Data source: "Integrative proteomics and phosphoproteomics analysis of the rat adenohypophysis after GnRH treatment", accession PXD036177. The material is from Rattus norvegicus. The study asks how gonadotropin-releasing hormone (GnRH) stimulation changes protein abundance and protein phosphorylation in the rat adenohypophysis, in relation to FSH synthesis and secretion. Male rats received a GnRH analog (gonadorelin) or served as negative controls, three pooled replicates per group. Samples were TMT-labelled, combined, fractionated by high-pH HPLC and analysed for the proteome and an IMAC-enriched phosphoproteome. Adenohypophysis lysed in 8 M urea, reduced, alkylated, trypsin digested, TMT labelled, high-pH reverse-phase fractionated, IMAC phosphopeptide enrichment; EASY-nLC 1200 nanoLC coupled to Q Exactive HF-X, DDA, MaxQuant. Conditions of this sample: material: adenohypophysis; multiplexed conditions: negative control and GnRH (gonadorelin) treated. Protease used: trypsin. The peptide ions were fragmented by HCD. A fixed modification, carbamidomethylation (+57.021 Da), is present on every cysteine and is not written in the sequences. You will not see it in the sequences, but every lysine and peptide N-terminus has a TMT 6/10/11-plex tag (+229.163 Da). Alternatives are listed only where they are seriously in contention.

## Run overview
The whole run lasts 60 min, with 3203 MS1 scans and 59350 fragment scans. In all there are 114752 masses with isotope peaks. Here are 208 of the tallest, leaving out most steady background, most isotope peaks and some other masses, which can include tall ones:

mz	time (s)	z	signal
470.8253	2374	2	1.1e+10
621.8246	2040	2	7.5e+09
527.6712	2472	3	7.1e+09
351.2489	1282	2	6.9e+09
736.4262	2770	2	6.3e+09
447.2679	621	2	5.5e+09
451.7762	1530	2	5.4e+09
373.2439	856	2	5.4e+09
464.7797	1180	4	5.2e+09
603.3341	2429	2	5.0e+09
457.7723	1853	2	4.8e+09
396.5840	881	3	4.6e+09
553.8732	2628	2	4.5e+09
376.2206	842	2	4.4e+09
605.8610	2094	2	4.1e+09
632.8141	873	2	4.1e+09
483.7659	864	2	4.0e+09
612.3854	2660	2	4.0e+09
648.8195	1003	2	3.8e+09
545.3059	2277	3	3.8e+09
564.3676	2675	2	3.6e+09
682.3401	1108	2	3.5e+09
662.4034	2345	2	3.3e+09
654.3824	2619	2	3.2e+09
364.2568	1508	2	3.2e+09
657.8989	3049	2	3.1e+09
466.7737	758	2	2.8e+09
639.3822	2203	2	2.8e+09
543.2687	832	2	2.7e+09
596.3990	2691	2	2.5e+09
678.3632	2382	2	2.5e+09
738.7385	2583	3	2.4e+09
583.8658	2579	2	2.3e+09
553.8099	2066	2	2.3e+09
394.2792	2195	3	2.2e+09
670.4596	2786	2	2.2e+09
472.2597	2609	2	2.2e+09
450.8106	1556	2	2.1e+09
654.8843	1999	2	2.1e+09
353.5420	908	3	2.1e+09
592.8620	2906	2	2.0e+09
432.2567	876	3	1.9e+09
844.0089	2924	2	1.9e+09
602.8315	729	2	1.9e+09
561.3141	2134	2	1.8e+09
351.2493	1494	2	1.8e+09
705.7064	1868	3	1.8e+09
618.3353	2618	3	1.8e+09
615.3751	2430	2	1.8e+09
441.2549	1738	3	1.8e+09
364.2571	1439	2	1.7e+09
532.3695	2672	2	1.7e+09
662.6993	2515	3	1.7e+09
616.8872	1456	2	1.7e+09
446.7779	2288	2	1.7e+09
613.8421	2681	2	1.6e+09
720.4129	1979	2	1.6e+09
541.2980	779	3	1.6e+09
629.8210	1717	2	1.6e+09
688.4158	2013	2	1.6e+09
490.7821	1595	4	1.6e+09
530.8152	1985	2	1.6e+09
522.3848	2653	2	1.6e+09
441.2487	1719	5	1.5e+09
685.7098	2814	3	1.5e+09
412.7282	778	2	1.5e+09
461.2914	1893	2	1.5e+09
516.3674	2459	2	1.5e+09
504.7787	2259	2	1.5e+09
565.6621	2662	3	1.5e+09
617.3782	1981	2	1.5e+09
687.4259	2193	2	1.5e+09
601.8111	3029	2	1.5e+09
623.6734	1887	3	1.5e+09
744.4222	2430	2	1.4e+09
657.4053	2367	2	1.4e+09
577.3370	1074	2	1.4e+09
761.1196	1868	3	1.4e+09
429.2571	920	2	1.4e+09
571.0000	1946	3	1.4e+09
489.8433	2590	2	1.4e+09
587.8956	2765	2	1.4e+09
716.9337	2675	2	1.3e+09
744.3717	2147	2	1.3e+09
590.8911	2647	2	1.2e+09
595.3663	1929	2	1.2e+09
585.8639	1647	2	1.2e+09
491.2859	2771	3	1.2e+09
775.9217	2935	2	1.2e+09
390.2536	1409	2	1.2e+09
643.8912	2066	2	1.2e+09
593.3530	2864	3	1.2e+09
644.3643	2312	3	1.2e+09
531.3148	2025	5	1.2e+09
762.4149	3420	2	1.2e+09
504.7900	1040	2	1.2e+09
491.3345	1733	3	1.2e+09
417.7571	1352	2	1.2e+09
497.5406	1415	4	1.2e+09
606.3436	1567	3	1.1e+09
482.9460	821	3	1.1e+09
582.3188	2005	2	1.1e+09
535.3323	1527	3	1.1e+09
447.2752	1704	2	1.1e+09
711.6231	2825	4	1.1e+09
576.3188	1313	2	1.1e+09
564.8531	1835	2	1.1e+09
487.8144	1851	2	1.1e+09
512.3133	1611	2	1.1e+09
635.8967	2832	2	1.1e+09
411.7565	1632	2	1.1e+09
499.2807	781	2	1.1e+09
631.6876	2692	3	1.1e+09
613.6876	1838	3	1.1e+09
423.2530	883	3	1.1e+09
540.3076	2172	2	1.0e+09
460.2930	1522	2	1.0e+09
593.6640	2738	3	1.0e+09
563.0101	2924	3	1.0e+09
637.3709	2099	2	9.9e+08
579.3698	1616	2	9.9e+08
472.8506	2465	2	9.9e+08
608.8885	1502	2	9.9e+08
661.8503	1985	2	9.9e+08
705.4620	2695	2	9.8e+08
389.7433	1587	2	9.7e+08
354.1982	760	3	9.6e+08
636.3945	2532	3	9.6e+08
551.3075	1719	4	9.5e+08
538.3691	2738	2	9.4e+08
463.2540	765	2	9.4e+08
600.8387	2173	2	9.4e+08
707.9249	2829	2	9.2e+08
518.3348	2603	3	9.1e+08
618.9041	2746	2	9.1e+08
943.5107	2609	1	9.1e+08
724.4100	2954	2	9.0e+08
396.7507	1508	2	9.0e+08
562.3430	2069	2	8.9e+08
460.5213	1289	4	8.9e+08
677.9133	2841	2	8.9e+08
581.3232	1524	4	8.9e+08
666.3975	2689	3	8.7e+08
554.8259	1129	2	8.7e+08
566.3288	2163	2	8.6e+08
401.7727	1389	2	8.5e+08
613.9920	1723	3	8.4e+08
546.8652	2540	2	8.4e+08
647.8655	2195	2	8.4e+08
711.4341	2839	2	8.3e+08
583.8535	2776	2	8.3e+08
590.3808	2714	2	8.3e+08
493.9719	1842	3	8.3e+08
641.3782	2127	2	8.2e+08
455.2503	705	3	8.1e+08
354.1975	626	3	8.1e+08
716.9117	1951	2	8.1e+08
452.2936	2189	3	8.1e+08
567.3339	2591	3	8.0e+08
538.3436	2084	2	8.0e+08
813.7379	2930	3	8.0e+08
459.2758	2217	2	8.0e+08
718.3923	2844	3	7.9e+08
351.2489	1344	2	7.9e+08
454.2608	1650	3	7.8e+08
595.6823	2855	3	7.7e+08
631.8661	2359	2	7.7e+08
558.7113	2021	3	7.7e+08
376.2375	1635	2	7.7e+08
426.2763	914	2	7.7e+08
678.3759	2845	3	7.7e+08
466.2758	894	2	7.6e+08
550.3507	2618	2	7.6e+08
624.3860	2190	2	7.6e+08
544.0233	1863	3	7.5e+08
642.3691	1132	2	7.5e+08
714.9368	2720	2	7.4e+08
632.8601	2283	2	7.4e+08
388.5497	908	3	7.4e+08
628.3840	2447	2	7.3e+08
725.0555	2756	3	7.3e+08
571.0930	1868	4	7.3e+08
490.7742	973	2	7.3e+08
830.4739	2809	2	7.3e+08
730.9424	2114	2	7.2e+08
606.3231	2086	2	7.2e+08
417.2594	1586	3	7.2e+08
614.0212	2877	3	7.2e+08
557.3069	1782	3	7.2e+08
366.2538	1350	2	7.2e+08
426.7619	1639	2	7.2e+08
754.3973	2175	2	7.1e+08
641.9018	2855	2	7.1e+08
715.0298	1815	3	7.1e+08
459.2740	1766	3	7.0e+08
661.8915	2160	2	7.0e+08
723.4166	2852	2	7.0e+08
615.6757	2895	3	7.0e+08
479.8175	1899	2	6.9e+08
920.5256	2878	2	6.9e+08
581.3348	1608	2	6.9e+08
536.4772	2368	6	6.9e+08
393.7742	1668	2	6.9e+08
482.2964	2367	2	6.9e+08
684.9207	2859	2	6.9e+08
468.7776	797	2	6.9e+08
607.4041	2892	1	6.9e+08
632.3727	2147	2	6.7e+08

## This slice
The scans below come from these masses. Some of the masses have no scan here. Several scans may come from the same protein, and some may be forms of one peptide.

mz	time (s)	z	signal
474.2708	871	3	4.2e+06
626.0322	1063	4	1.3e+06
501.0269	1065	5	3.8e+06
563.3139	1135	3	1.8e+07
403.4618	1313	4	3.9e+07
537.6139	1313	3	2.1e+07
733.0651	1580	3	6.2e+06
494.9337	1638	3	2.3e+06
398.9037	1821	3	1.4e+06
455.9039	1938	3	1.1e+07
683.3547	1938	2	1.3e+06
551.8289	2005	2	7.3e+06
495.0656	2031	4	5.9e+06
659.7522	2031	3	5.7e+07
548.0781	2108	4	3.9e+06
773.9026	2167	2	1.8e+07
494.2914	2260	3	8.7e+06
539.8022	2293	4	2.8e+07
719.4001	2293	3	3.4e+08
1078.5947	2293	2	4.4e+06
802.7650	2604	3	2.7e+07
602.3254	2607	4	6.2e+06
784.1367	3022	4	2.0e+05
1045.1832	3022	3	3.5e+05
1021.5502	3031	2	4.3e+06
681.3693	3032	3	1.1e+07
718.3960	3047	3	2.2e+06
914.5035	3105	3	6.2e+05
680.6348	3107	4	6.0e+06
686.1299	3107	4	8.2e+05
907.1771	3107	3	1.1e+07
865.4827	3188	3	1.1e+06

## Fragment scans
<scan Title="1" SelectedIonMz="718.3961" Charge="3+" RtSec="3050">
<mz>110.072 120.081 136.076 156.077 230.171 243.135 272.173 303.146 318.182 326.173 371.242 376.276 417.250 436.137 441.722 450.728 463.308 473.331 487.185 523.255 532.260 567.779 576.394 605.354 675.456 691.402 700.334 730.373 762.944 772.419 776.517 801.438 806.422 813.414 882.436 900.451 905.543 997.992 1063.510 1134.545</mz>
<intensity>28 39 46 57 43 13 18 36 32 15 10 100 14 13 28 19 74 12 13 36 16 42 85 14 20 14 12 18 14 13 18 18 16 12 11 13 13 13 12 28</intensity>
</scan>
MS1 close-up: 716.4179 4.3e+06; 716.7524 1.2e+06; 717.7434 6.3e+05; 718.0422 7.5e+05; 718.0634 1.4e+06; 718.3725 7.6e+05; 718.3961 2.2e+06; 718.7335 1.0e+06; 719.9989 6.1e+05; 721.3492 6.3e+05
Top candidate: HSMDLSYALETVLSK via the M+1 peak
Probability correct: 99%
Source protein: Protein AAR2 homolog (Aar2, A0A0G2K0P7)
Peak labels: 376.276 [y(1)], 463.308 [y(2)], 576.394 [y(3)], 675.456 [y(4)], 776.517 [y(5)], 905.543 [y(6)], 700.334 [b(4)], 813.414 [b(5)], 900.451 [b(6)], 450.728 [b(6) 2+], 1063.510 [b(7)], 532.260 [b(7) 2+], 1134.545 [b(8)], 567.779 [b(8) 2+], 882.436 [b(6)-H2O], 441.722 [b(6)-H2O 2+], 523.255 [b(7)-H2O 2+], 243.135 [int(LE)], 110.072 [imm(H)], 136.076 [imm(Y)], 230.171 [whole tag]

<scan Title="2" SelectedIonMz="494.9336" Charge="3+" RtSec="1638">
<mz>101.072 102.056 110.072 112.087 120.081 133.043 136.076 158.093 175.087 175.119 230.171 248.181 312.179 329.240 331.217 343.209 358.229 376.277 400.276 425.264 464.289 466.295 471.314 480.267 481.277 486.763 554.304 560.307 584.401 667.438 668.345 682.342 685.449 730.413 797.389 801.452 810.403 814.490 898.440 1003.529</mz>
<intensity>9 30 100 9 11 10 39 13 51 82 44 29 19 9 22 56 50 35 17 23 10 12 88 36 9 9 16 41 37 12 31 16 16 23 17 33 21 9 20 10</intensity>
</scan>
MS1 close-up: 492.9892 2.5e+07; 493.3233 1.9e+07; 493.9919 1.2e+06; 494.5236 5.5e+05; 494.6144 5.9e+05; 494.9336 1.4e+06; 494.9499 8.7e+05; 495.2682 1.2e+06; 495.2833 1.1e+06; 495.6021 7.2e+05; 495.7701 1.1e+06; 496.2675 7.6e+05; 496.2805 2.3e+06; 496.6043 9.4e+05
Top candidate: VACIGAW[Oxidation]HPAR
Probability correct: 90%
Source protein: Large ribosomal subunit protein uL3 (Rpl3, P21531)
Peak labels: 175.119 [y(1)], 343.209 [y(3)], 480.267 [y(4)], 682.342 [y(5)], 810.403 [y(7)], 329.240 [b(1)], 400.276 [b(2)], 560.307 [b(3)], 730.413 [b(5)], 801.452 [b(6)], 1003.529 [b(7)], 158.093 [y(1)-NH3], 110.072 [imm(H)], 112.087 [imm(R-NH3)], 133.043 [imm(C(cam))], 230.171 [whole tag]

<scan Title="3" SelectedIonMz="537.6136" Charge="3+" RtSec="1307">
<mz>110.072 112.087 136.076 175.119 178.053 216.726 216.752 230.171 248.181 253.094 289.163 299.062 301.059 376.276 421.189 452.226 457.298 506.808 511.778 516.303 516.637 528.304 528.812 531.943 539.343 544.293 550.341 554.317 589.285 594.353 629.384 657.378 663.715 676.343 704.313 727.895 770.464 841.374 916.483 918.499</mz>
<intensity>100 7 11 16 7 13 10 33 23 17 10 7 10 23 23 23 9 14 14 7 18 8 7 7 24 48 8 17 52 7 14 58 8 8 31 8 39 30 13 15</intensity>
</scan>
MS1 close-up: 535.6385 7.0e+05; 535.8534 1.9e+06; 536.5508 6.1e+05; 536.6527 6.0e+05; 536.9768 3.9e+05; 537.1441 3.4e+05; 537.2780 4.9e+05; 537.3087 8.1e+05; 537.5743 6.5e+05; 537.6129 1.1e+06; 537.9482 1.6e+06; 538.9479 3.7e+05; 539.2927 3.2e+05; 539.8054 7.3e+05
Top candidate: AENLLHDHYGGR
Probability correct: 99%
Source protein: GDP-fucose protein O-fucosyltransferase 2 (Pofut2, D3ZUN5)
Peak labels: 175.119 [y(1)], 289.163 [y(3)], 452.226 [y(4)], 589.285 [y(5)], 704.313 [y(6)], 841.374 [y(7)], 421.189 [y(7) 2+], 544.293 [b(3)], 657.378 [b(4)], 770.464 [b(5)], 511.778 [b(7) 2+], 516.303 [a(3)], 629.384 [a(4)], 531.943 [prec-NH3 3+], 253.094 [int(HD)], 110.072 [imm(H)], 112.087 [imm(R-NH3)], 136.076 [imm(Y)], 230.171 [whole tag]

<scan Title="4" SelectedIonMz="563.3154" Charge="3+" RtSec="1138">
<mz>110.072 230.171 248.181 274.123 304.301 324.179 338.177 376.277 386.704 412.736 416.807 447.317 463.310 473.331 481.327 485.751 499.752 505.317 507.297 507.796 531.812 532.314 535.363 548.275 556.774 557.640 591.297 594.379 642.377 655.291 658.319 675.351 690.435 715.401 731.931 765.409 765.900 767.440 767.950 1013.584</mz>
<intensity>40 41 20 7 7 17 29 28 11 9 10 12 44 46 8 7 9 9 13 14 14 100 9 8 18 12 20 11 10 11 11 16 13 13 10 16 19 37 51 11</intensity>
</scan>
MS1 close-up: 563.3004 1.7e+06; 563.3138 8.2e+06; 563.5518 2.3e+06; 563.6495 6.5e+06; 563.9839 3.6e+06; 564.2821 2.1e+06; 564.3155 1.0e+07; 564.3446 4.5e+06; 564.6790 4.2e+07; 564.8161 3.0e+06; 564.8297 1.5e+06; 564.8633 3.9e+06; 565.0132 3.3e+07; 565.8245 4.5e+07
Top candidate: RCEPPENISK
Probability correct: 99%
Source protein: MAP7 domain-containing protein 2 (Map7d2, D4A4L4)
Peak labels: 376.277 [y(1)], 463.310 [y(2)], 690.435 [y(4)], 1013.584 [y(7)], 507.297 [y(7) 2+], 675.351 [b(3)], 338.177 [b(3) 2+], 386.704 [b(4) 2+], 499.752 [b(6) 2+], 556.774 [b(7) 2+], 658.319 [b(3)-NH3], 557.640 [prec-NH3 3+], 230.171 [whole tag], 507.796 [y(7) 2+ M+1]

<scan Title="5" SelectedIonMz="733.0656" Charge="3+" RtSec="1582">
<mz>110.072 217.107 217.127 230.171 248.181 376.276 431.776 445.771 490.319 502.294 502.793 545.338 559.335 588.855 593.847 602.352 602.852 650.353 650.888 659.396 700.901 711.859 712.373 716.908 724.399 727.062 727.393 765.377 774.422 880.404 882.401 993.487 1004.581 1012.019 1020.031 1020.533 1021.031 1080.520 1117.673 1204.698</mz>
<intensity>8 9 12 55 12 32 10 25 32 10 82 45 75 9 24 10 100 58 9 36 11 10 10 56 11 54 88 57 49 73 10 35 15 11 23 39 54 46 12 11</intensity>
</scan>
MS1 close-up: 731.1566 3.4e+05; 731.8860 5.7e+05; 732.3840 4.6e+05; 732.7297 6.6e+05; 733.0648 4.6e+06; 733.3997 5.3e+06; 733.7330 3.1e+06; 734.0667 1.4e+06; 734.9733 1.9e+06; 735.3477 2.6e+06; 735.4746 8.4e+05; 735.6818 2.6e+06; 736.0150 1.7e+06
Top candidate: KSSENLSLDDCNK
Probability correct: 99%
Source protein: MAP7 domain-containing protein 2 (Map7d2, D4A4L4)
Peak labels: 376.276 [y(1)], 490.319 [y(2)], 650.353 [y(3)], 765.377 [y(4)], 880.404 [y(5)], 993.487 [y(6)], 1080.520 [y(7)], 445.771 [b(4) 2+], 1004.581 [b(5)], 502.793 [b(5) 2+], 1117.673 [b(6)], 559.335 [b(6) 2+], 1204.698 [b(7)], 602.852 [b(7) 2+], 659.396 [b(8) 2+], 716.908 [b(9) 2+], 774.422 [b(10) 2+], 593.847 [b(7)-H2O 2+], 727.062 [prec-H2O 3+], 727.393 [prec-NH3 3+], 230.171 [whole tag]

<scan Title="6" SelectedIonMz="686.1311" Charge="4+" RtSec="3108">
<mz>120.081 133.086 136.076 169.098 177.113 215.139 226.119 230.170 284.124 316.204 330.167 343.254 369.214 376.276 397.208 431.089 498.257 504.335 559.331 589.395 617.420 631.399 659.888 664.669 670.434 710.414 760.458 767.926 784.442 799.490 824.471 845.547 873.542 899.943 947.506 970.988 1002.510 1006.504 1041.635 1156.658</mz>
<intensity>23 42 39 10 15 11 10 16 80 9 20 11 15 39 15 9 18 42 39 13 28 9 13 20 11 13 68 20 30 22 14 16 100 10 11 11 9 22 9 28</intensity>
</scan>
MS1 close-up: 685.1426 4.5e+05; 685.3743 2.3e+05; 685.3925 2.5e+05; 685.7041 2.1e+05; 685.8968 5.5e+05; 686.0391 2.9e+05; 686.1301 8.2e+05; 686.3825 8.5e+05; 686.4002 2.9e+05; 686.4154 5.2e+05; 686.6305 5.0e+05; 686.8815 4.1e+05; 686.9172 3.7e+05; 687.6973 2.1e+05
Top candidate: no confident match

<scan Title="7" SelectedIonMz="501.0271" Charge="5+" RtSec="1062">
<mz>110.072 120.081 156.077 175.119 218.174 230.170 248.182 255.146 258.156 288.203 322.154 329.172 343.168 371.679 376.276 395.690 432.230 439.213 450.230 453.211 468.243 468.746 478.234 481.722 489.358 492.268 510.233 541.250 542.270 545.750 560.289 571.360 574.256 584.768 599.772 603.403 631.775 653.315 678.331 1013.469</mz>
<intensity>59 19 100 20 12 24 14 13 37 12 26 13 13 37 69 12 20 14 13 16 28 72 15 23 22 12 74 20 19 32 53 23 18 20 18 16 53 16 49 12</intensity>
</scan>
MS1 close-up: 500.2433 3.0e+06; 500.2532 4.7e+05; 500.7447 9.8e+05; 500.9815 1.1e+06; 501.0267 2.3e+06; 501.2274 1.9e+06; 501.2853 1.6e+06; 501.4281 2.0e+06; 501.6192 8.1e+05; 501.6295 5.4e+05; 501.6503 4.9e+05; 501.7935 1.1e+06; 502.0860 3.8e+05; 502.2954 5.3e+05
Top candidate: GM[Oxidation]GGHGYGGAGDASSGFHGGHFVH
Probability correct: 98%
Source protein: Heterogeneous nuclear ribonucleoprotein H3 (Hnrnph3, D4ABK7)
Peak labels: 156.077 [y(1)], 255.146 [y(2)], 653.315 [y(6)], 395.690 [y(7) 2+], 541.250 [y(10) 2+], 584.768 [y(11) 2+], 343.168 [b(5) 2+], 371.679 [b(6) 2+], 453.211 [b(7) 2+], 481.722 [b(8) 2+], 510.233 [b(9) 2+], 545.750 [b(10) 2+], 574.256 [b(11) 2+], 631.775 [b(12) 2+], 110.072 [imm(H)], 120.081 [imm(F)], 230.170 [whole tag]

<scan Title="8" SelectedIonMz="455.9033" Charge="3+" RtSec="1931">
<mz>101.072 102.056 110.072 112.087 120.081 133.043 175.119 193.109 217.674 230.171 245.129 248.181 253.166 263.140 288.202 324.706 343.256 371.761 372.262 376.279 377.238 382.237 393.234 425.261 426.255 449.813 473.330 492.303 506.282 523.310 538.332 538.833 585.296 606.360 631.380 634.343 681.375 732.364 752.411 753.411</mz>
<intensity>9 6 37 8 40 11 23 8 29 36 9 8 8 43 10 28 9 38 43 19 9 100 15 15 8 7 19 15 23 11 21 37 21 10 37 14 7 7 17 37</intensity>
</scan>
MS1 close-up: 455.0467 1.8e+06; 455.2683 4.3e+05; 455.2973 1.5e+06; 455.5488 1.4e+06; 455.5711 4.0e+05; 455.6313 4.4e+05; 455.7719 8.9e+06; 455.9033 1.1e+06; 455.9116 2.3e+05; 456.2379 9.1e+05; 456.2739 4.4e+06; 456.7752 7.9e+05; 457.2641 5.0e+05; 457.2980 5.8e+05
Top candidate: FEQFCHLR
Probability correct: 99%
Source protein: Insulin receptor substrate 4 (AABR07040887.1, A0ABK0LYC9)
Peak labels: 175.119 [y(1)], 288.202 [y(2)], 425.261 [y(3)], 585.296 [y(4)], 732.364 [y(5)], 377.238 [b(1)], 506.282 [b(2)], 634.343 [b(3)], 101.072 [imm(Q)], 102.056 [imm(E)], 110.072 [imm(H)], 112.087 [imm(R-NH3)], 120.081 [imm(F)], 133.043 [imm(C(cam))], 230.171 [whole tag]

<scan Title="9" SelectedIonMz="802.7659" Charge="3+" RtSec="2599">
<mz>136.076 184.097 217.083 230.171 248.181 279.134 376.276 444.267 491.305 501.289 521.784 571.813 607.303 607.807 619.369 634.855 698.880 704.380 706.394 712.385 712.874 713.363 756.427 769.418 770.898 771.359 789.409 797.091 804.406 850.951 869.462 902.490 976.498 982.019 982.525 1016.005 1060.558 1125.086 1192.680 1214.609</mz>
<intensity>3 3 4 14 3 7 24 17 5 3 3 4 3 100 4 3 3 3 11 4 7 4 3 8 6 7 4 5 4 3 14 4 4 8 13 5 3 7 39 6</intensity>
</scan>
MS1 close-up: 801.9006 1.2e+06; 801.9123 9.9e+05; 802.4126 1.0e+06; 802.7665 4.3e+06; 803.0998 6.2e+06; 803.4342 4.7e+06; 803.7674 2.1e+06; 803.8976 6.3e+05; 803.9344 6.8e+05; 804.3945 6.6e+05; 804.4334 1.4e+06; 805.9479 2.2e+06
Top candidate: VDERPCIDPLLYSQDK
Probability correct: 99%
Source protein: GDP-fucose protein O-fucosyltransferase 2 (Pofut2, D3ZUN5)
Peak labels: 376.276 [y(1)], 491.305 [y(2)], 619.369 [y(3)], 706.394 [y(4)], 869.462 [y(5)], 1192.680 [y(8)], 982.019 [y(14) 2+], 444.267 [b(2)], 1214.609 [b(8)], 607.807 [b(8) 2+], 712.874 [b(10) 2+], 769.418 [b(11) 2+], 850.951 [b(12) 2+], 1016.005 [b(15) 2+], 712.385 [b(4)-NH3], 797.091 [prec-NH3 3+], 136.076 [imm(Y)], 230.171 [whole tag], 982.525 [y(14) 2+ M+1]

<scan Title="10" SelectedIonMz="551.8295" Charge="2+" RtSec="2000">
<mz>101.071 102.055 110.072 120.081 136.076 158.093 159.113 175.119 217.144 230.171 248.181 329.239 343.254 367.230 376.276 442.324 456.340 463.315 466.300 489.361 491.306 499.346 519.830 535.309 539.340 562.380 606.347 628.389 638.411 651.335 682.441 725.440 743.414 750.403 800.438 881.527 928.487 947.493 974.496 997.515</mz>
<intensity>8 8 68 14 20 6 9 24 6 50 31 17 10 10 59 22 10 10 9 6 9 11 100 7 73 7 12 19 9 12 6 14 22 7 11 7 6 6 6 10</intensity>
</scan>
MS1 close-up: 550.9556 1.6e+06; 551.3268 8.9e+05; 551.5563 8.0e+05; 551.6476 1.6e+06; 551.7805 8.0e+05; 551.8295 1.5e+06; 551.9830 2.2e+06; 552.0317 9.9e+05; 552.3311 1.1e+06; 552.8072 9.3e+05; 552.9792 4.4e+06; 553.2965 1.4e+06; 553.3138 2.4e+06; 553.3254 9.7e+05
Top candidate: LLPEM[Oxidation]VR
Probability correct: 90%
Source protein: GDP-fucose protein O-fucosyltransferase 2 (Pofut2, D3ZUN5)
Peak labels: 175.119 [y(1)], 343.254 [b(1)], 456.340 [b(2)], 682.441 [b(4)], 158.093 [y(1)-NH3], 519.830 [prec-CH4SO 2+], 102.055 [imm(E)], 230.171 [whole tag]
Another precursor seems to contribute: VIGEDGQSVYK (3+), giving 376.276 [y(1)], 442.324 [b(2)], 499.346 [b(3)], 539.340 [y(2)], 628.389 [b(4)], 638.411 [y(3)], 725.440 [y(4)], 743.414 [b(5)], 800.438 [b(6)], 928.487 [b(7)]

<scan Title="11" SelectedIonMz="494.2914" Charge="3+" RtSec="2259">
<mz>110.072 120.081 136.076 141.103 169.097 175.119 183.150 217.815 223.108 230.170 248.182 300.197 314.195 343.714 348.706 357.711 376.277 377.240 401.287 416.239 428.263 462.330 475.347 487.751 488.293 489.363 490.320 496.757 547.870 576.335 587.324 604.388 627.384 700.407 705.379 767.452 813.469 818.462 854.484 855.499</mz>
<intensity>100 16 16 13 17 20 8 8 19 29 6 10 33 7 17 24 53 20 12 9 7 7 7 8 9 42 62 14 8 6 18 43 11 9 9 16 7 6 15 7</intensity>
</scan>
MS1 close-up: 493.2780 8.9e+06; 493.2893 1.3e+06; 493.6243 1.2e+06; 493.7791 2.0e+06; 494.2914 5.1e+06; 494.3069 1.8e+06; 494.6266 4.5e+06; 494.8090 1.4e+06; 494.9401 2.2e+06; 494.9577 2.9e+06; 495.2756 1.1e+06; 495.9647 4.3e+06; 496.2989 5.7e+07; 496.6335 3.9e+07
Top candidate: FLHSYDLK
Probability correct: 99%
Source protein: Zinc finger and BTB domain-containing protein 7B (Zbtb7b, D4A579)
Peak labels: 376.277 [y(1)], 489.363 [y(2)], 604.388 [y(3)], 767.452 [y(4)], 854.484 [y(5)], 377.240 [b(1)], 490.320 [b(2)], 627.384 [b(3)], 314.195 [b(3) 2+], 357.711 [b(4) 2+], 496.757 [b(6) 2+], 348.706 [b(4)-H2O 2+], 487.751 [b(6)-H2O 2+], 462.330 [a(2)], 488.293 [prec-H2O 3+], 110.072 [imm(H)], 120.081 [imm(F)], 136.076 [imm(Y)], 230.170 [whole tag]

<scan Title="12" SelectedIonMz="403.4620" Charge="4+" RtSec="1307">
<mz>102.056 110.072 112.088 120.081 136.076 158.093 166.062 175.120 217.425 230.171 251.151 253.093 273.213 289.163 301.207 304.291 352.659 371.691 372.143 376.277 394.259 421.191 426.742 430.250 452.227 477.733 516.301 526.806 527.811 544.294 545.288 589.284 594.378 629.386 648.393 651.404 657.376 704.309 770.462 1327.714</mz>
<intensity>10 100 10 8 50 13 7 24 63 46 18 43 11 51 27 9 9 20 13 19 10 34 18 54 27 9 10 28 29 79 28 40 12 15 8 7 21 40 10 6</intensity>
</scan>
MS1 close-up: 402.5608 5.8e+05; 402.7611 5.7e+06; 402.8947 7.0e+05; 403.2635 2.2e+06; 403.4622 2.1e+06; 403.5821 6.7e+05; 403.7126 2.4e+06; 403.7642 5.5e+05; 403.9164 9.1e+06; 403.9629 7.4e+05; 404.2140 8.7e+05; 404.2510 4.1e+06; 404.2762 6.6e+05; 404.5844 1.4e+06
The same neutral mass as scan 3, in a different charge state and at about the same time. Recurring here: scan 3's b(4), b(5), y(1), y(3), y(4), y(5), y(6) and y(7) 2+.
Top candidate: AENLLHDHYGGR
Probability correct: 99%
Source protein: GDP-fucose protein O-fucosyltransferase 2 (Pofut2, D3ZUN5)
Peak labels: 175.120 [y(1)], 289.163 [y(3)], 452.227 [y(4)], 589.284 [y(5)], 704.309 [y(6)], 352.659 [y(6) 2+], 421.191 [y(7) 2+], 477.733 [y(8) 2+], 301.207 [b(1)], 430.250 [b(2)], 544.294 [b(3)], 657.376 [b(4)], 770.462 [b(5)], 158.093 [y(1)-NH3], 273.213 [a(1)], 516.301 [a(3)], 629.386 [a(4)], 251.151 [int(LH)], 253.093 [int(HD)], 102.056 [imm(E)], 110.072 [imm(H)], 112.088 [imm(R-NH3)], 136.076 [imm(Y)], 230.171 [whole tag]

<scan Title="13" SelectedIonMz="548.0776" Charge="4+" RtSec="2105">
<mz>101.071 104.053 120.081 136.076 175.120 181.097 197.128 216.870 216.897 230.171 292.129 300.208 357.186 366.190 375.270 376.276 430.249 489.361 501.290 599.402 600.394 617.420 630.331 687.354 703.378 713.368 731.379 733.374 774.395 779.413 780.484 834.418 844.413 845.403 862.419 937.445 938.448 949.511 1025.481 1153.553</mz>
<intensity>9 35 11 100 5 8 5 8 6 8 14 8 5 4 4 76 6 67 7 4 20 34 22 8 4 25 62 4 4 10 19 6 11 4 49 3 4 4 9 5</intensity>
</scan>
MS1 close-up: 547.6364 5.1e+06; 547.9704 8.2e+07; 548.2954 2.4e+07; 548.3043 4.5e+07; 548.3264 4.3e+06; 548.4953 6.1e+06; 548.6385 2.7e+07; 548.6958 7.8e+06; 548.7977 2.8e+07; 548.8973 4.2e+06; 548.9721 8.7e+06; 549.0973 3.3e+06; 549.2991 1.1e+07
Top candidate: unassigned

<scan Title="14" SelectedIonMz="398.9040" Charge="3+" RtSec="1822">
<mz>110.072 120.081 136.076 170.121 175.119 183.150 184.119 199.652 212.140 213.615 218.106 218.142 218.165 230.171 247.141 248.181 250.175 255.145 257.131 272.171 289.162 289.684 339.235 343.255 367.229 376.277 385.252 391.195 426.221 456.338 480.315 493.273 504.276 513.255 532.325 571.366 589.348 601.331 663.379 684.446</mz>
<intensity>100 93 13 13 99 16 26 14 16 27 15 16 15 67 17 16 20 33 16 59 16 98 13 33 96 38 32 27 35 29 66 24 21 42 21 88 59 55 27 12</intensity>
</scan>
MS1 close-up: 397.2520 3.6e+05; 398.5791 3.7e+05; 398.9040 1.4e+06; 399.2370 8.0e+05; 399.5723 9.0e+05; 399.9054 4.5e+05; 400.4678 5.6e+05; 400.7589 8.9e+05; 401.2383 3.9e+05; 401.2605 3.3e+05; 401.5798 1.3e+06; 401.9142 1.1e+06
Top candidate: HGS[Dehydrated]LGFLPR
Probability correct: 85%
Source protein: Large ribosomal subunit protein uL3 (Rpl3, P21531)
Peak labels: 175.119 [y(1)], 272.171 [y(2)], 385.252 [y(3)], 532.325 [y(4)], 589.348 [y(5)], 367.229 [b(1)], 184.119 [b(1) 2+], 493.273 [b(3)], 247.141 [b(3) 2+], 663.379 [b(5)], 255.145 [y(2)-NH3], 339.235 [a(1)], 110.072 [imm(H)], 120.081 [imm(F)], 230.171 [whole tag]

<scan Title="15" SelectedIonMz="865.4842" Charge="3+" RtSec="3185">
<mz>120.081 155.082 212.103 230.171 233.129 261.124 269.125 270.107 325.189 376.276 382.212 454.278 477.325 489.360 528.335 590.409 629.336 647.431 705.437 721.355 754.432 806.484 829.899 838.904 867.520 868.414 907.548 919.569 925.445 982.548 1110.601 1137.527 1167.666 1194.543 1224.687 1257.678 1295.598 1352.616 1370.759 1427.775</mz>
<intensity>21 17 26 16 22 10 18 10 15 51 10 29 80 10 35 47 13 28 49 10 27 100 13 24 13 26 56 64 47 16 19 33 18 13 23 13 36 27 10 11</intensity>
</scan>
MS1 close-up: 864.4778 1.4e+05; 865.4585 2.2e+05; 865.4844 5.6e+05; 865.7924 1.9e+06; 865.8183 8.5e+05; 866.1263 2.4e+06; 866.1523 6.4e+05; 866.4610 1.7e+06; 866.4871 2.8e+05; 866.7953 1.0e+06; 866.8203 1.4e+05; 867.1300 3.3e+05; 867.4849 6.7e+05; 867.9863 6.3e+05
Top candidate: ANLPELDQFLGPYPYGTLK
Probability correct: 99%
Source protein: Protein AAR2 homolog (Aar2, A0A0G2K0P7)
Peak labels: 376.276 [y(1)], 489.360 [y(2)], 590.409 [y(3)], 647.431 [y(4)], 907.548 [y(6)], 454.278 [y(6) 2+], 1167.666 [y(8)], 1224.687 [y(9)], 528.335 [b(3)], 754.432 [b(5)], 867.520 [b(6)], 982.548 [b(7)], 1110.601 [b(8)], 1257.678 [b(9)], 1370.759 [b(10)], 1427.775 [b(11)], 325.189 [int(NLP)], 120.081 [imm(F)], 230.171 [whole tag]

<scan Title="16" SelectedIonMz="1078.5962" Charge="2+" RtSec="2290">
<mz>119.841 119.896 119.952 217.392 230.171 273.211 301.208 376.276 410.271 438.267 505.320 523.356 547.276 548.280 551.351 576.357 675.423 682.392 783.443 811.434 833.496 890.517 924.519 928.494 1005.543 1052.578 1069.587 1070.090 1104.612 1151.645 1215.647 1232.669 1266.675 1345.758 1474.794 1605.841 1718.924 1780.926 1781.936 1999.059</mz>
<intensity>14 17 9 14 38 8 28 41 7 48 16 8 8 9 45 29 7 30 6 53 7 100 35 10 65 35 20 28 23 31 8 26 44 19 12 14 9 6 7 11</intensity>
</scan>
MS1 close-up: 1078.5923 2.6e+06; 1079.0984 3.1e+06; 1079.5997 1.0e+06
Top candidate: AHLMEIQVN[Deamidated]GGTVAEK
Probability correct: 99%
Source protein: Large ribosomal subunit protein uL3 (Rpl3, P21531)
Peak labels: 376.276 [y(1)], 505.320 [y(2)], 576.357 [y(3)], 675.423 [y(4)], 833.496 [y(6)], 890.517 [y(7)], 1005.543 [y(8)], 1104.612 [y(9)], 1232.669 [y(10)], 1345.758 [y(11)], 1474.794 [y(12)], 1605.841 [y(13)], 1718.924 [y(14)], 928.494 [y(15) 2+], 301.208 [b(1)], 438.267 [b(2)], 551.351 [b(3)], 682.392 [b(4)], 811.434 [b(5)], 924.519 [b(6)], 1052.578 [b(7)], 1151.645 [b(8)], 1266.675 [b(9)], 1780.926 [b(15)], 1215.647 [y(10)-NH3], 273.211 [a(1)], 410.271 [a(2)], 523.356 [a(3)], 783.443 [a(5)], 1069.587 [prec-H2O 2+], 1070.090 [prec-NH3 2+], 230.171 [whole tag], 1781.936 [b(15) M+1]

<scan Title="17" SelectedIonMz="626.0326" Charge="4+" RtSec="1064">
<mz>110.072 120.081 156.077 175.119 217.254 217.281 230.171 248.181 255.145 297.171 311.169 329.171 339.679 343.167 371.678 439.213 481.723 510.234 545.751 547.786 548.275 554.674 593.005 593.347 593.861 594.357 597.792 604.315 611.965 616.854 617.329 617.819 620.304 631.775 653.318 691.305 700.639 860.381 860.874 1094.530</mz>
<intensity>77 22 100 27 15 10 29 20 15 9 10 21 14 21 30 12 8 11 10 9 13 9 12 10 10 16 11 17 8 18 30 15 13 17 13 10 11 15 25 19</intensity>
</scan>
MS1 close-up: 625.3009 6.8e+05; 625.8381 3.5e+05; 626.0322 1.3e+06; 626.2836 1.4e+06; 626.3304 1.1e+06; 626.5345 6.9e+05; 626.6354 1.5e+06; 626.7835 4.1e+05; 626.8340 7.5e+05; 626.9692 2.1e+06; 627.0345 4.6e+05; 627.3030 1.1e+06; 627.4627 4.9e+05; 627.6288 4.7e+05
Same neutral mass as scan 7, at another charge and at about the same time. The peaks in common include that scan's b(6) 2+, b(8) 2+, b(9) 2+, b(10) 2+, b(12) 2+, y(1), y(2) and y(6).
Top candidate: GM[Oxidation]GGHGYGGAGDASSGFHGGHFVH
Probability correct: 90%
Source protein: Heterogeneous nuclear ribonucleoprotein H3 (Hnrnph3, D4ABK7)
Peak labels: 156.077 [y(1)], 255.145 [y(2)], 653.318 [y(6)], 548.275 [b(4)], 343.167 [b(5) 2+], 371.678 [b(6) 2+], 481.723 [b(8) 2+], 510.234 [b(9) 2+], 545.751 [b(10) 2+], 631.775 [b(12) 2+], 700.639 [b(21) 3+], 110.072 [imm(H)], 120.081 [imm(F)], 230.171 [whole tag]

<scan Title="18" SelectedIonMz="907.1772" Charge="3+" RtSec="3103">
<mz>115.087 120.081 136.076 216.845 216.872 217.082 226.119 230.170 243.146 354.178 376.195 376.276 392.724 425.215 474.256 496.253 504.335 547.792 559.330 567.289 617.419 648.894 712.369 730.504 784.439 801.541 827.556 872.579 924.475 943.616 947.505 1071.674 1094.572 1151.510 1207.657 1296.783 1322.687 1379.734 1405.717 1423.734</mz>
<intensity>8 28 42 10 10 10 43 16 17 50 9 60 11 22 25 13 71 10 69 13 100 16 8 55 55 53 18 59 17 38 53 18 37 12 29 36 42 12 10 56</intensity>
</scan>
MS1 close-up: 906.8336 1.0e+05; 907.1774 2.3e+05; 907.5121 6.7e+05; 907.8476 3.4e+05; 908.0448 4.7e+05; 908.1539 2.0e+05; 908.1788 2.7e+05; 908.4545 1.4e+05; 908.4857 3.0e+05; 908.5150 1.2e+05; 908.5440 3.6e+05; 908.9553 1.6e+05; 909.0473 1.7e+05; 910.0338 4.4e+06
Top candidate: ITDPQYFLDTPQQAAAILQK
Probability correct: 99%
Source protein: Putative hydroxypyruvate isomerase (Hyi, F1LZJ4)
Peak labels: 376.276 [y(1)], 504.335 [y(2)], 617.419 [y(3)], 730.504 [y(4)], 801.541 [y(5)], 872.579 [y(6)], 943.616 [y(7)], 1071.674 [y(8)], 1296.783 [y(10)], 648.894 [y(10) 2+], 559.330 [b(3)], 784.439 [b(5)], 947.505 [b(6)], 1094.572 [b(7)], 1207.657 [b(8)], 1322.687 [b(9)], 1423.734 [b(10)], 1405.717 [b(10)-H2O], 217.082 [int(TD)], 226.119 [int(PQ)], 354.178 [int(PQQ)], 425.215 [int(PQQA)], 496.253 [int(PQQAA)], 567.289 [int(PQQAAA)], 120.081 [imm(F)], 136.076 [imm(Y)], 230.170 [whole tag]

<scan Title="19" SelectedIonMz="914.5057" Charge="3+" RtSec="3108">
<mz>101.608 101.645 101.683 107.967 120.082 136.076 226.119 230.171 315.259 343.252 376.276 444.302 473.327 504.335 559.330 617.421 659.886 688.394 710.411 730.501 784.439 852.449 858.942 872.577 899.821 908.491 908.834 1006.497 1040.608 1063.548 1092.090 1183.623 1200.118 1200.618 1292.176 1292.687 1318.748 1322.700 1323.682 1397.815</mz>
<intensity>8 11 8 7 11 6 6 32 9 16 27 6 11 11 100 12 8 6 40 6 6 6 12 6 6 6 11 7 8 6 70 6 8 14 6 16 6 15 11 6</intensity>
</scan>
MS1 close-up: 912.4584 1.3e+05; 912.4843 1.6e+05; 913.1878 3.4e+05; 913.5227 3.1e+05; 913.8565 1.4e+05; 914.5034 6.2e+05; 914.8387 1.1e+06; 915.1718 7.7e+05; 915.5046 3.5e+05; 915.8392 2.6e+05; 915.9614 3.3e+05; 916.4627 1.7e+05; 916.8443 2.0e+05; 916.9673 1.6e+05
Top candidate: unidentified

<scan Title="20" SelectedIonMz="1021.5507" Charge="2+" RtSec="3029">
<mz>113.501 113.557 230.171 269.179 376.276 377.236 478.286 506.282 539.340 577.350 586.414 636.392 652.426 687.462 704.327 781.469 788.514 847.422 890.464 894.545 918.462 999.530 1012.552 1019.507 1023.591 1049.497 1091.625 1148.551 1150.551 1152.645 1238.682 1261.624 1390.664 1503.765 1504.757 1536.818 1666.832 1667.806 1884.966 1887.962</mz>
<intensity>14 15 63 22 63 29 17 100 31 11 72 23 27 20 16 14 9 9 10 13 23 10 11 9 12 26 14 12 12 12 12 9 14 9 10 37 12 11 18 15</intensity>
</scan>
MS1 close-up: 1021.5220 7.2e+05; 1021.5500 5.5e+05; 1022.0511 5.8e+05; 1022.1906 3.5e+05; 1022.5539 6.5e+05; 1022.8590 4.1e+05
Top candidate: FEPTWEELELYK
Probability correct: 99%
Source protein: GDP-fucose protein O-fucosyltransferase 2 (Pofut2, D3ZUN5)
Peak labels: 376.276 [y(1)], 539.340 [y(2)], 652.426 [y(3)], 781.469 [y(4)], 894.545 [y(5)], 1023.591 [y(6)], 1152.645 [y(7)], 1536.818 [y(10)], 377.236 [b(1)], 506.282 [b(2)], 890.464 [b(5)], 1019.507 [b(6)], 1148.551 [b(7)], 1261.624 [b(8)], 1390.664 [b(9)], 1503.765 [b(10)], 1666.832 [b(11)], 478.286 [a(2)], 1012.552 [prec-H2O 2+], 230.171 [whole tag], 1504.757 [b(10) M+1]

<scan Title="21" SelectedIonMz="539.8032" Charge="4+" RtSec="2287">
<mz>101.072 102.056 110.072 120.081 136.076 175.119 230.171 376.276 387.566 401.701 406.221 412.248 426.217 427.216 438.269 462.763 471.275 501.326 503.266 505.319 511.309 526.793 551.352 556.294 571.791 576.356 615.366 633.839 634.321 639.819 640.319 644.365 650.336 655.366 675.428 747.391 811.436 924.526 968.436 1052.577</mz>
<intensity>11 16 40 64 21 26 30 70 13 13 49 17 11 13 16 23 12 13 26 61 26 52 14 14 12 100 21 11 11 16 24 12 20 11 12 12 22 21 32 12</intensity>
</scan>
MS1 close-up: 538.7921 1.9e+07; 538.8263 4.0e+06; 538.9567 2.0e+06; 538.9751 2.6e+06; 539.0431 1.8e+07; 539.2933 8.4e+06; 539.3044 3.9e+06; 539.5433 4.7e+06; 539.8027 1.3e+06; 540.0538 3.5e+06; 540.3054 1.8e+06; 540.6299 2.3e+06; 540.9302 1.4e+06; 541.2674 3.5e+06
Same neutral mass as scan 16, in a different charge state and at about the same time. The peaks in common include scan 16's b(3), b(5), b(6), b(7), y(1), y(2), y(3) and y(4).
Top candidate: AHLMEIQVN[Deamidated]GGTVAEK
Probability correct: 95%
Source protein: Large ribosomal subunit protein uL3 (Rpl3, P21531)
Peak labels: 376.276 [y(1)], 505.319 [y(2)], 576.356 [y(3)], 675.428 [y(4)], 438.269 [b(2)], 551.352 [b(3)], 811.436 [b(5)], 406.221 [b(5) 2+], 924.526 [b(6)], 462.763 [b(6) 2+], 1052.577 [b(7)], 526.793 [b(7) 2+], 633.839 [b(9) 2+], 101.072 [imm(Q)], 102.056 [imm(E)], 110.072 [imm(H)], 230.171 [whole tag]

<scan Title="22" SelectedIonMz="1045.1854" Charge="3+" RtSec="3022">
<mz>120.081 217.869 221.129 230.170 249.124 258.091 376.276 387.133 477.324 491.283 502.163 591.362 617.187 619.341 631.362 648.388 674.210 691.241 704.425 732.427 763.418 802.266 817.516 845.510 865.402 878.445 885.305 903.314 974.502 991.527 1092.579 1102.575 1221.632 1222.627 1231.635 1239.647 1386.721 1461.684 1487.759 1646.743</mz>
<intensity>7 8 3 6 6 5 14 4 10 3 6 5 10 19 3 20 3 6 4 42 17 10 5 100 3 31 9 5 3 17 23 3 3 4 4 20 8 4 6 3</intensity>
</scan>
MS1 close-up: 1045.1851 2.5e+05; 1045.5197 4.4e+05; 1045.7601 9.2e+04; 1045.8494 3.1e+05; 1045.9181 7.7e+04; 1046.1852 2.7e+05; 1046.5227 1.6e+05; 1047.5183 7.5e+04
Top candidate: NFQILPCEDDGQTFFTLDDGNTK
Probability correct: 99%
Source protein: Growth factor receptor-bound protein 10 (Grb10, P0CE43)
Peak labels: 376.276 [y(1)], 477.324 [y(2)], 591.362 [y(3)], 648.388 [y(4)], 763.418 [y(5)], 878.445 [y(6)], 991.527 [y(7)], 1092.579 [y(8)], 1239.647 [y(9)], 1386.721 [y(10)], 1487.759 [y(11)], 491.283 [b(2)], 619.341 [b(3)], 732.427 [b(4)], 845.510 [b(5)], 1231.635 [b(8)], 1461.684 [b(10)], 631.362 [y(4)-NH3], 974.502 [y(7)-NH3], 1221.632 [y(9)-H2O], 1222.627 [y(9)-NH3], 704.425 [a(4)], 817.516 [a(5)], 221.129 [int(TF-CO)], 249.124 [int(TF)], 258.091 [int(PC)], 387.133 [int(PCE)], 502.163 [int(PCED)], 617.187 [int(PCEDD)], 674.210 [int(PCEDDG)], 120.081 [imm(F)], 230.170 [whole tag]

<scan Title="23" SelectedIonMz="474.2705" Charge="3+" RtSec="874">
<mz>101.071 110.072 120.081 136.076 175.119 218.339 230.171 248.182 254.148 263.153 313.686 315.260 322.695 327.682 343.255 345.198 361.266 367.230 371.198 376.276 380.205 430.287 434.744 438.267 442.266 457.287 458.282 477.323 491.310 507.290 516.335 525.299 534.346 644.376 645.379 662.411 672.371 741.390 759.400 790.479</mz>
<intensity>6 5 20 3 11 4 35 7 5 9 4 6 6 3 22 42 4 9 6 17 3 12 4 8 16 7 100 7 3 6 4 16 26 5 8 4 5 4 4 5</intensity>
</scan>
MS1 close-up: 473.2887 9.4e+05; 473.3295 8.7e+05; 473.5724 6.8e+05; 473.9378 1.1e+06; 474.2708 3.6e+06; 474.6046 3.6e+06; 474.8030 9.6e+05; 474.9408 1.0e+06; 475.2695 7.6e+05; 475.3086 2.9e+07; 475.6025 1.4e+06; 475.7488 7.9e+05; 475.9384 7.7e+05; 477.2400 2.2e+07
Top candidate: HASFSQGTK
Probability correct: 99%
Source protein: Insulin receptor substrate 4 (AABR07040887.1, A0ABK0LYC9)
Peak labels: 376.276 [y(1)], 477.323 [y(2)], 534.346 [y(3)], 662.411 [y(4)], 367.230 [b(1)], 438.267 [b(2)], 525.299 [b(3)], 263.153 [b(3) 2+], 672.371 [b(4)], 759.400 [b(5)], 380.205 [b(5) 2+], 516.335 [y(3)-H2O], 645.379 [y(4)-NH3], 507.290 [b(3)-H2O], 254.148 [b(3)-H2O 2+], 327.682 [b(4)-H2O 2+], 741.390 [b(5)-H2O], 371.198 [b(5)-H2O 2+], 644.376 [a(4)], 101.071 [imm(Q)], 110.072 [imm(H)], 120.081 [imm(F)], 230.171 [whole tag]

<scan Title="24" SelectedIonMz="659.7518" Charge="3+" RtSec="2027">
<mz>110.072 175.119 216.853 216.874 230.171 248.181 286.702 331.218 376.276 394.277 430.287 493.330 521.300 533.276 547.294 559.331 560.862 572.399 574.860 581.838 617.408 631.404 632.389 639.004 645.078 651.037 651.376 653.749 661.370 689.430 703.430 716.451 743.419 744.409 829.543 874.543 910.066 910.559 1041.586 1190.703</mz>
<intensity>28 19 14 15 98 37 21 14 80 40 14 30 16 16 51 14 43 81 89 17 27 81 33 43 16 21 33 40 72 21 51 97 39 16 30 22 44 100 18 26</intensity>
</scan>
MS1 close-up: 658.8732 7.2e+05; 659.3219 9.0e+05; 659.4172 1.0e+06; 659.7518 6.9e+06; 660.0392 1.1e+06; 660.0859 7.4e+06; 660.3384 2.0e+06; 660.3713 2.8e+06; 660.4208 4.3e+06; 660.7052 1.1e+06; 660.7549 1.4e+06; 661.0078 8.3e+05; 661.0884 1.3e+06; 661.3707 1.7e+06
Top candidate: TVKPTYIGSPVK
Probability correct: 99%
Source protein: MAP7 domain-containing protein 2 (Map7d2, D4A4L4)
Peak labels: 376.276 [y(1)], 572.399 [y(3)], 286.702 [y(3) 2+], 716.451 [y(5)], 829.543 [y(6)], 1190.703 [y(9)], 331.218 [b(1)], 430.287 [b(2)], 394.277 [b(3) 2+], 493.330 [b(5) 2+], 574.860 [b(6) 2+], 631.404 [b(7) 2+], 703.430 [b(9) 2+], 653.749 [prec-H2O 3+], 230.171 [whole tag]

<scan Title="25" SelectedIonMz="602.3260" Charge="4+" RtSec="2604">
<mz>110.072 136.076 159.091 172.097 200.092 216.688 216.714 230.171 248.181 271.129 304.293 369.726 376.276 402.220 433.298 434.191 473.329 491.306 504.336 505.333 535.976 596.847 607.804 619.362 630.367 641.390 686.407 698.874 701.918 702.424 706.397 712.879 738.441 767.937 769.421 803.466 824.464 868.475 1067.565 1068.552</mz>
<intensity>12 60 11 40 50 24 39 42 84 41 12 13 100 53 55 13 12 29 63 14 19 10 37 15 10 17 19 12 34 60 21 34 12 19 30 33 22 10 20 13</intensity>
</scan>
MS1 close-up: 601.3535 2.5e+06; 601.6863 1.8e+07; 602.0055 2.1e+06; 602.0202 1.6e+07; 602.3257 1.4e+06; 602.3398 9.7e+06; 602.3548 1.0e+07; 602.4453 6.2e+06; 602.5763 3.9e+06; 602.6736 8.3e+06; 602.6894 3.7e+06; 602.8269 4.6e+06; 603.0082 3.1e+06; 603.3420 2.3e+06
The same neutral mass as scan 9, in a different charge state and at about the same time. The peaks in common include scan 9's b(8) 2+, b(10) 2+, b(11) 2+, y(1), y(2), y(3) and y(4).
Top candidate: VDERPCIDPLLYSQDK
Probability correct: 90%
Source protein: GDP-fucose protein O-fucosyltransferase 2 (Pofut2, D3ZUN5)
Peak labels: 376.276 [y(1)], 491.306 [y(2)], 619.362 [y(3)], 706.397 [y(4)], 596.847 [y(8) 2+], 607.804 [b(8) 2+], 712.879 [b(10) 2+], 769.421 [b(11) 2+], 136.076 [imm(Y)], 230.171 [whole tag]

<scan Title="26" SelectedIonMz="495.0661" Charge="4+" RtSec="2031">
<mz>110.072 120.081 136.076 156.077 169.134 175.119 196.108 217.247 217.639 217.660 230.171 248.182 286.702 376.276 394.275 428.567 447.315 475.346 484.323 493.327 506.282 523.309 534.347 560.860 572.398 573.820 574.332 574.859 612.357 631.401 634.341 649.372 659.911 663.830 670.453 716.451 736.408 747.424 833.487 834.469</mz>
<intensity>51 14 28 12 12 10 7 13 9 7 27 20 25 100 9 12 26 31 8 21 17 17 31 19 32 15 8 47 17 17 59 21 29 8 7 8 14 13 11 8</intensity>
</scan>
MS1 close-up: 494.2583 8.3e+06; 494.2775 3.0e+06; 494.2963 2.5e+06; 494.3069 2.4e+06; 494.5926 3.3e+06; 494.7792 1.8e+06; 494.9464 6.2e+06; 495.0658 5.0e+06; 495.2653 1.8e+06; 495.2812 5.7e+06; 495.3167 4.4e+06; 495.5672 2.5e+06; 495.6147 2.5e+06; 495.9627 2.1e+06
The same neutral mass as scan 24, in a different charge state and at about the same time. Shared peaks include that scan's b(3) 2+, b(5) 2+, b(6) 2+, b(7) 2+, y(1), y(3), y(3) 2+ and y(5).
Top candidate: TVKPTYIGSPVK
Probability correct: 99%
Source protein: MAP7 domain-containing protein 2 (Map7d2, D4A4L4)
Peak labels: 376.276 [y(1)], 475.346 [y(2)], 572.398 [y(3)], 286.702 [y(3) 2+], 716.451 [y(5)], 394.275 [b(3) 2+], 493.327 [b(5) 2+], 574.859 [b(6) 2+], 631.401 [b(7) 2+], 659.911 [b(8) 2+], 484.323 [b(5)-H2O 2+], 136.076 [imm(Y)], 230.171 [whole tag]

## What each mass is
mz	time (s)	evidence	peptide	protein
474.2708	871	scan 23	HASFSQGTK	Insulin receptor substrate 4 (A0ABK0LYC9)
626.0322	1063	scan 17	GM[Oxidation]GGHGYGGAGDASSGFHGGHFVH	Hnrnph3
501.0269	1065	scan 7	GM[Oxidation]GGHGYGGAGDASSGFHGGHFVH	Hnrnph3
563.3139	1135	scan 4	RCEPPENISK	Map7d2
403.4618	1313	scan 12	AENLLHDHYGGR	Pofut2
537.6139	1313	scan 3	AENLLHDHYGGR	Pofut2
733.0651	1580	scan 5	KSSENLSLDDCNK	Map7d2
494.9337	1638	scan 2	VACIGAW[Oxidation]HPAR	Rpl3
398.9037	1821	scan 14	HGS[Dehydrated]LGFLPR	Rpl3
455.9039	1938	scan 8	FEQFCHLR	Insulin receptor substrate 4 (A0ABK0LYC9)
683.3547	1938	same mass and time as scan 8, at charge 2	FEQFCHLR	Insulin receptor substrate 4 (A0ABK0LYC9)
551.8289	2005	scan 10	LLPEM[Oxidation]VR	Pofut2
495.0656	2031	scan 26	TVKPTYIGSPVK	Map7d2
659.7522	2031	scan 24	TVKPTYIGSPVK	Map7d2
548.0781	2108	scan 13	no label	-
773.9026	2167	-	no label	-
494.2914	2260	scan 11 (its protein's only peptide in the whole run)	FLHSYDLK	Zbtb7b (rests on one peptide)
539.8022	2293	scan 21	AHLMEIQVN[Deamidated]GGTVAEK	Rpl3
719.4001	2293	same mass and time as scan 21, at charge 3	AHLMEIQVN[Deamidated]GGTVAEK	Rpl3
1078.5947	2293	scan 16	AHLMEIQVN[Deamidated]GGTVAEK	Rpl3
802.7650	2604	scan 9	VDERPCIDPLLYSQDK	Pofut2
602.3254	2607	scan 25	VDERPCIDPLLYSQDK	Pofut2
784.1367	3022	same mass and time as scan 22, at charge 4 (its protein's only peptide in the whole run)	NFQILPCEDDGQTFFTLDDGNTK	Grb10 (rests on one peptide)
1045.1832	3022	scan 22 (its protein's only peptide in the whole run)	NFQILPCEDDGQTFFTLDDGNTK	Grb10 (rests on one peptide)
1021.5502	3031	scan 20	FEPTWEELELYK	Pofut2
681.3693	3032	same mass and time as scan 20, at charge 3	FEPTWEELELYK	Pofut2
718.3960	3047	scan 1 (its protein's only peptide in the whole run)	HSMDLSYALETVLSK via the M+1 peak	Aar2 (rests on one peptide)
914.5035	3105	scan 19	no label	-
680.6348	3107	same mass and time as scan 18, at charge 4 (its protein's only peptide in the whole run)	ITDPQYFLDTPQQAAAILQK	Hyi (rests on one peptide)
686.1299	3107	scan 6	no label	-
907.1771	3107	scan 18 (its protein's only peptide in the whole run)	ITDPQYFLDTPQQAAAILQK	Hyi (rests on one peptide)
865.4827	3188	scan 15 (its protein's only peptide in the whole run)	ANLPELDQFLGPYPYGTLK	Aar2 (rests on one peptide)

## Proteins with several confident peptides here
- Scans 1 and 15: 2 peptides of Protein AAR2 homolog (Aar2, A0A0G2K0P7). These scans cover residues 149-167 and 264-278 of its 420 residues.
- Scans 2, 14, 16 and 21: 3 peptides of Large ribosomal subunit protein uL3 (Rpl3, P21531). These scans cover residues 11-19, 178-193 and 251-261 of its 403 residues.
- Scans 3, 9, 10, 12, 20 and 25: 4 peptides of GDP-fucose protein O-fucosyltransferase 2 (Pofut2, D3ZUN5). These scans cover residues 270-285, 334-345 and 459-477 of its 543 residues.
- Scans 4, 5, 24 and 26: 3 peptides of MAP7 domain-containing protein 2 (Map7d2, D4A4L4). These scans cover residues 303-312, 333-344 and 732-744 of its 763 residues.
- Scans 8 and 23: 2 peptides of Insulin receptor substrate 4 (AABR07040887.1, A0ABK0LYC9). These scans cover residues 324-331 and 773-781 of its 1177 residues.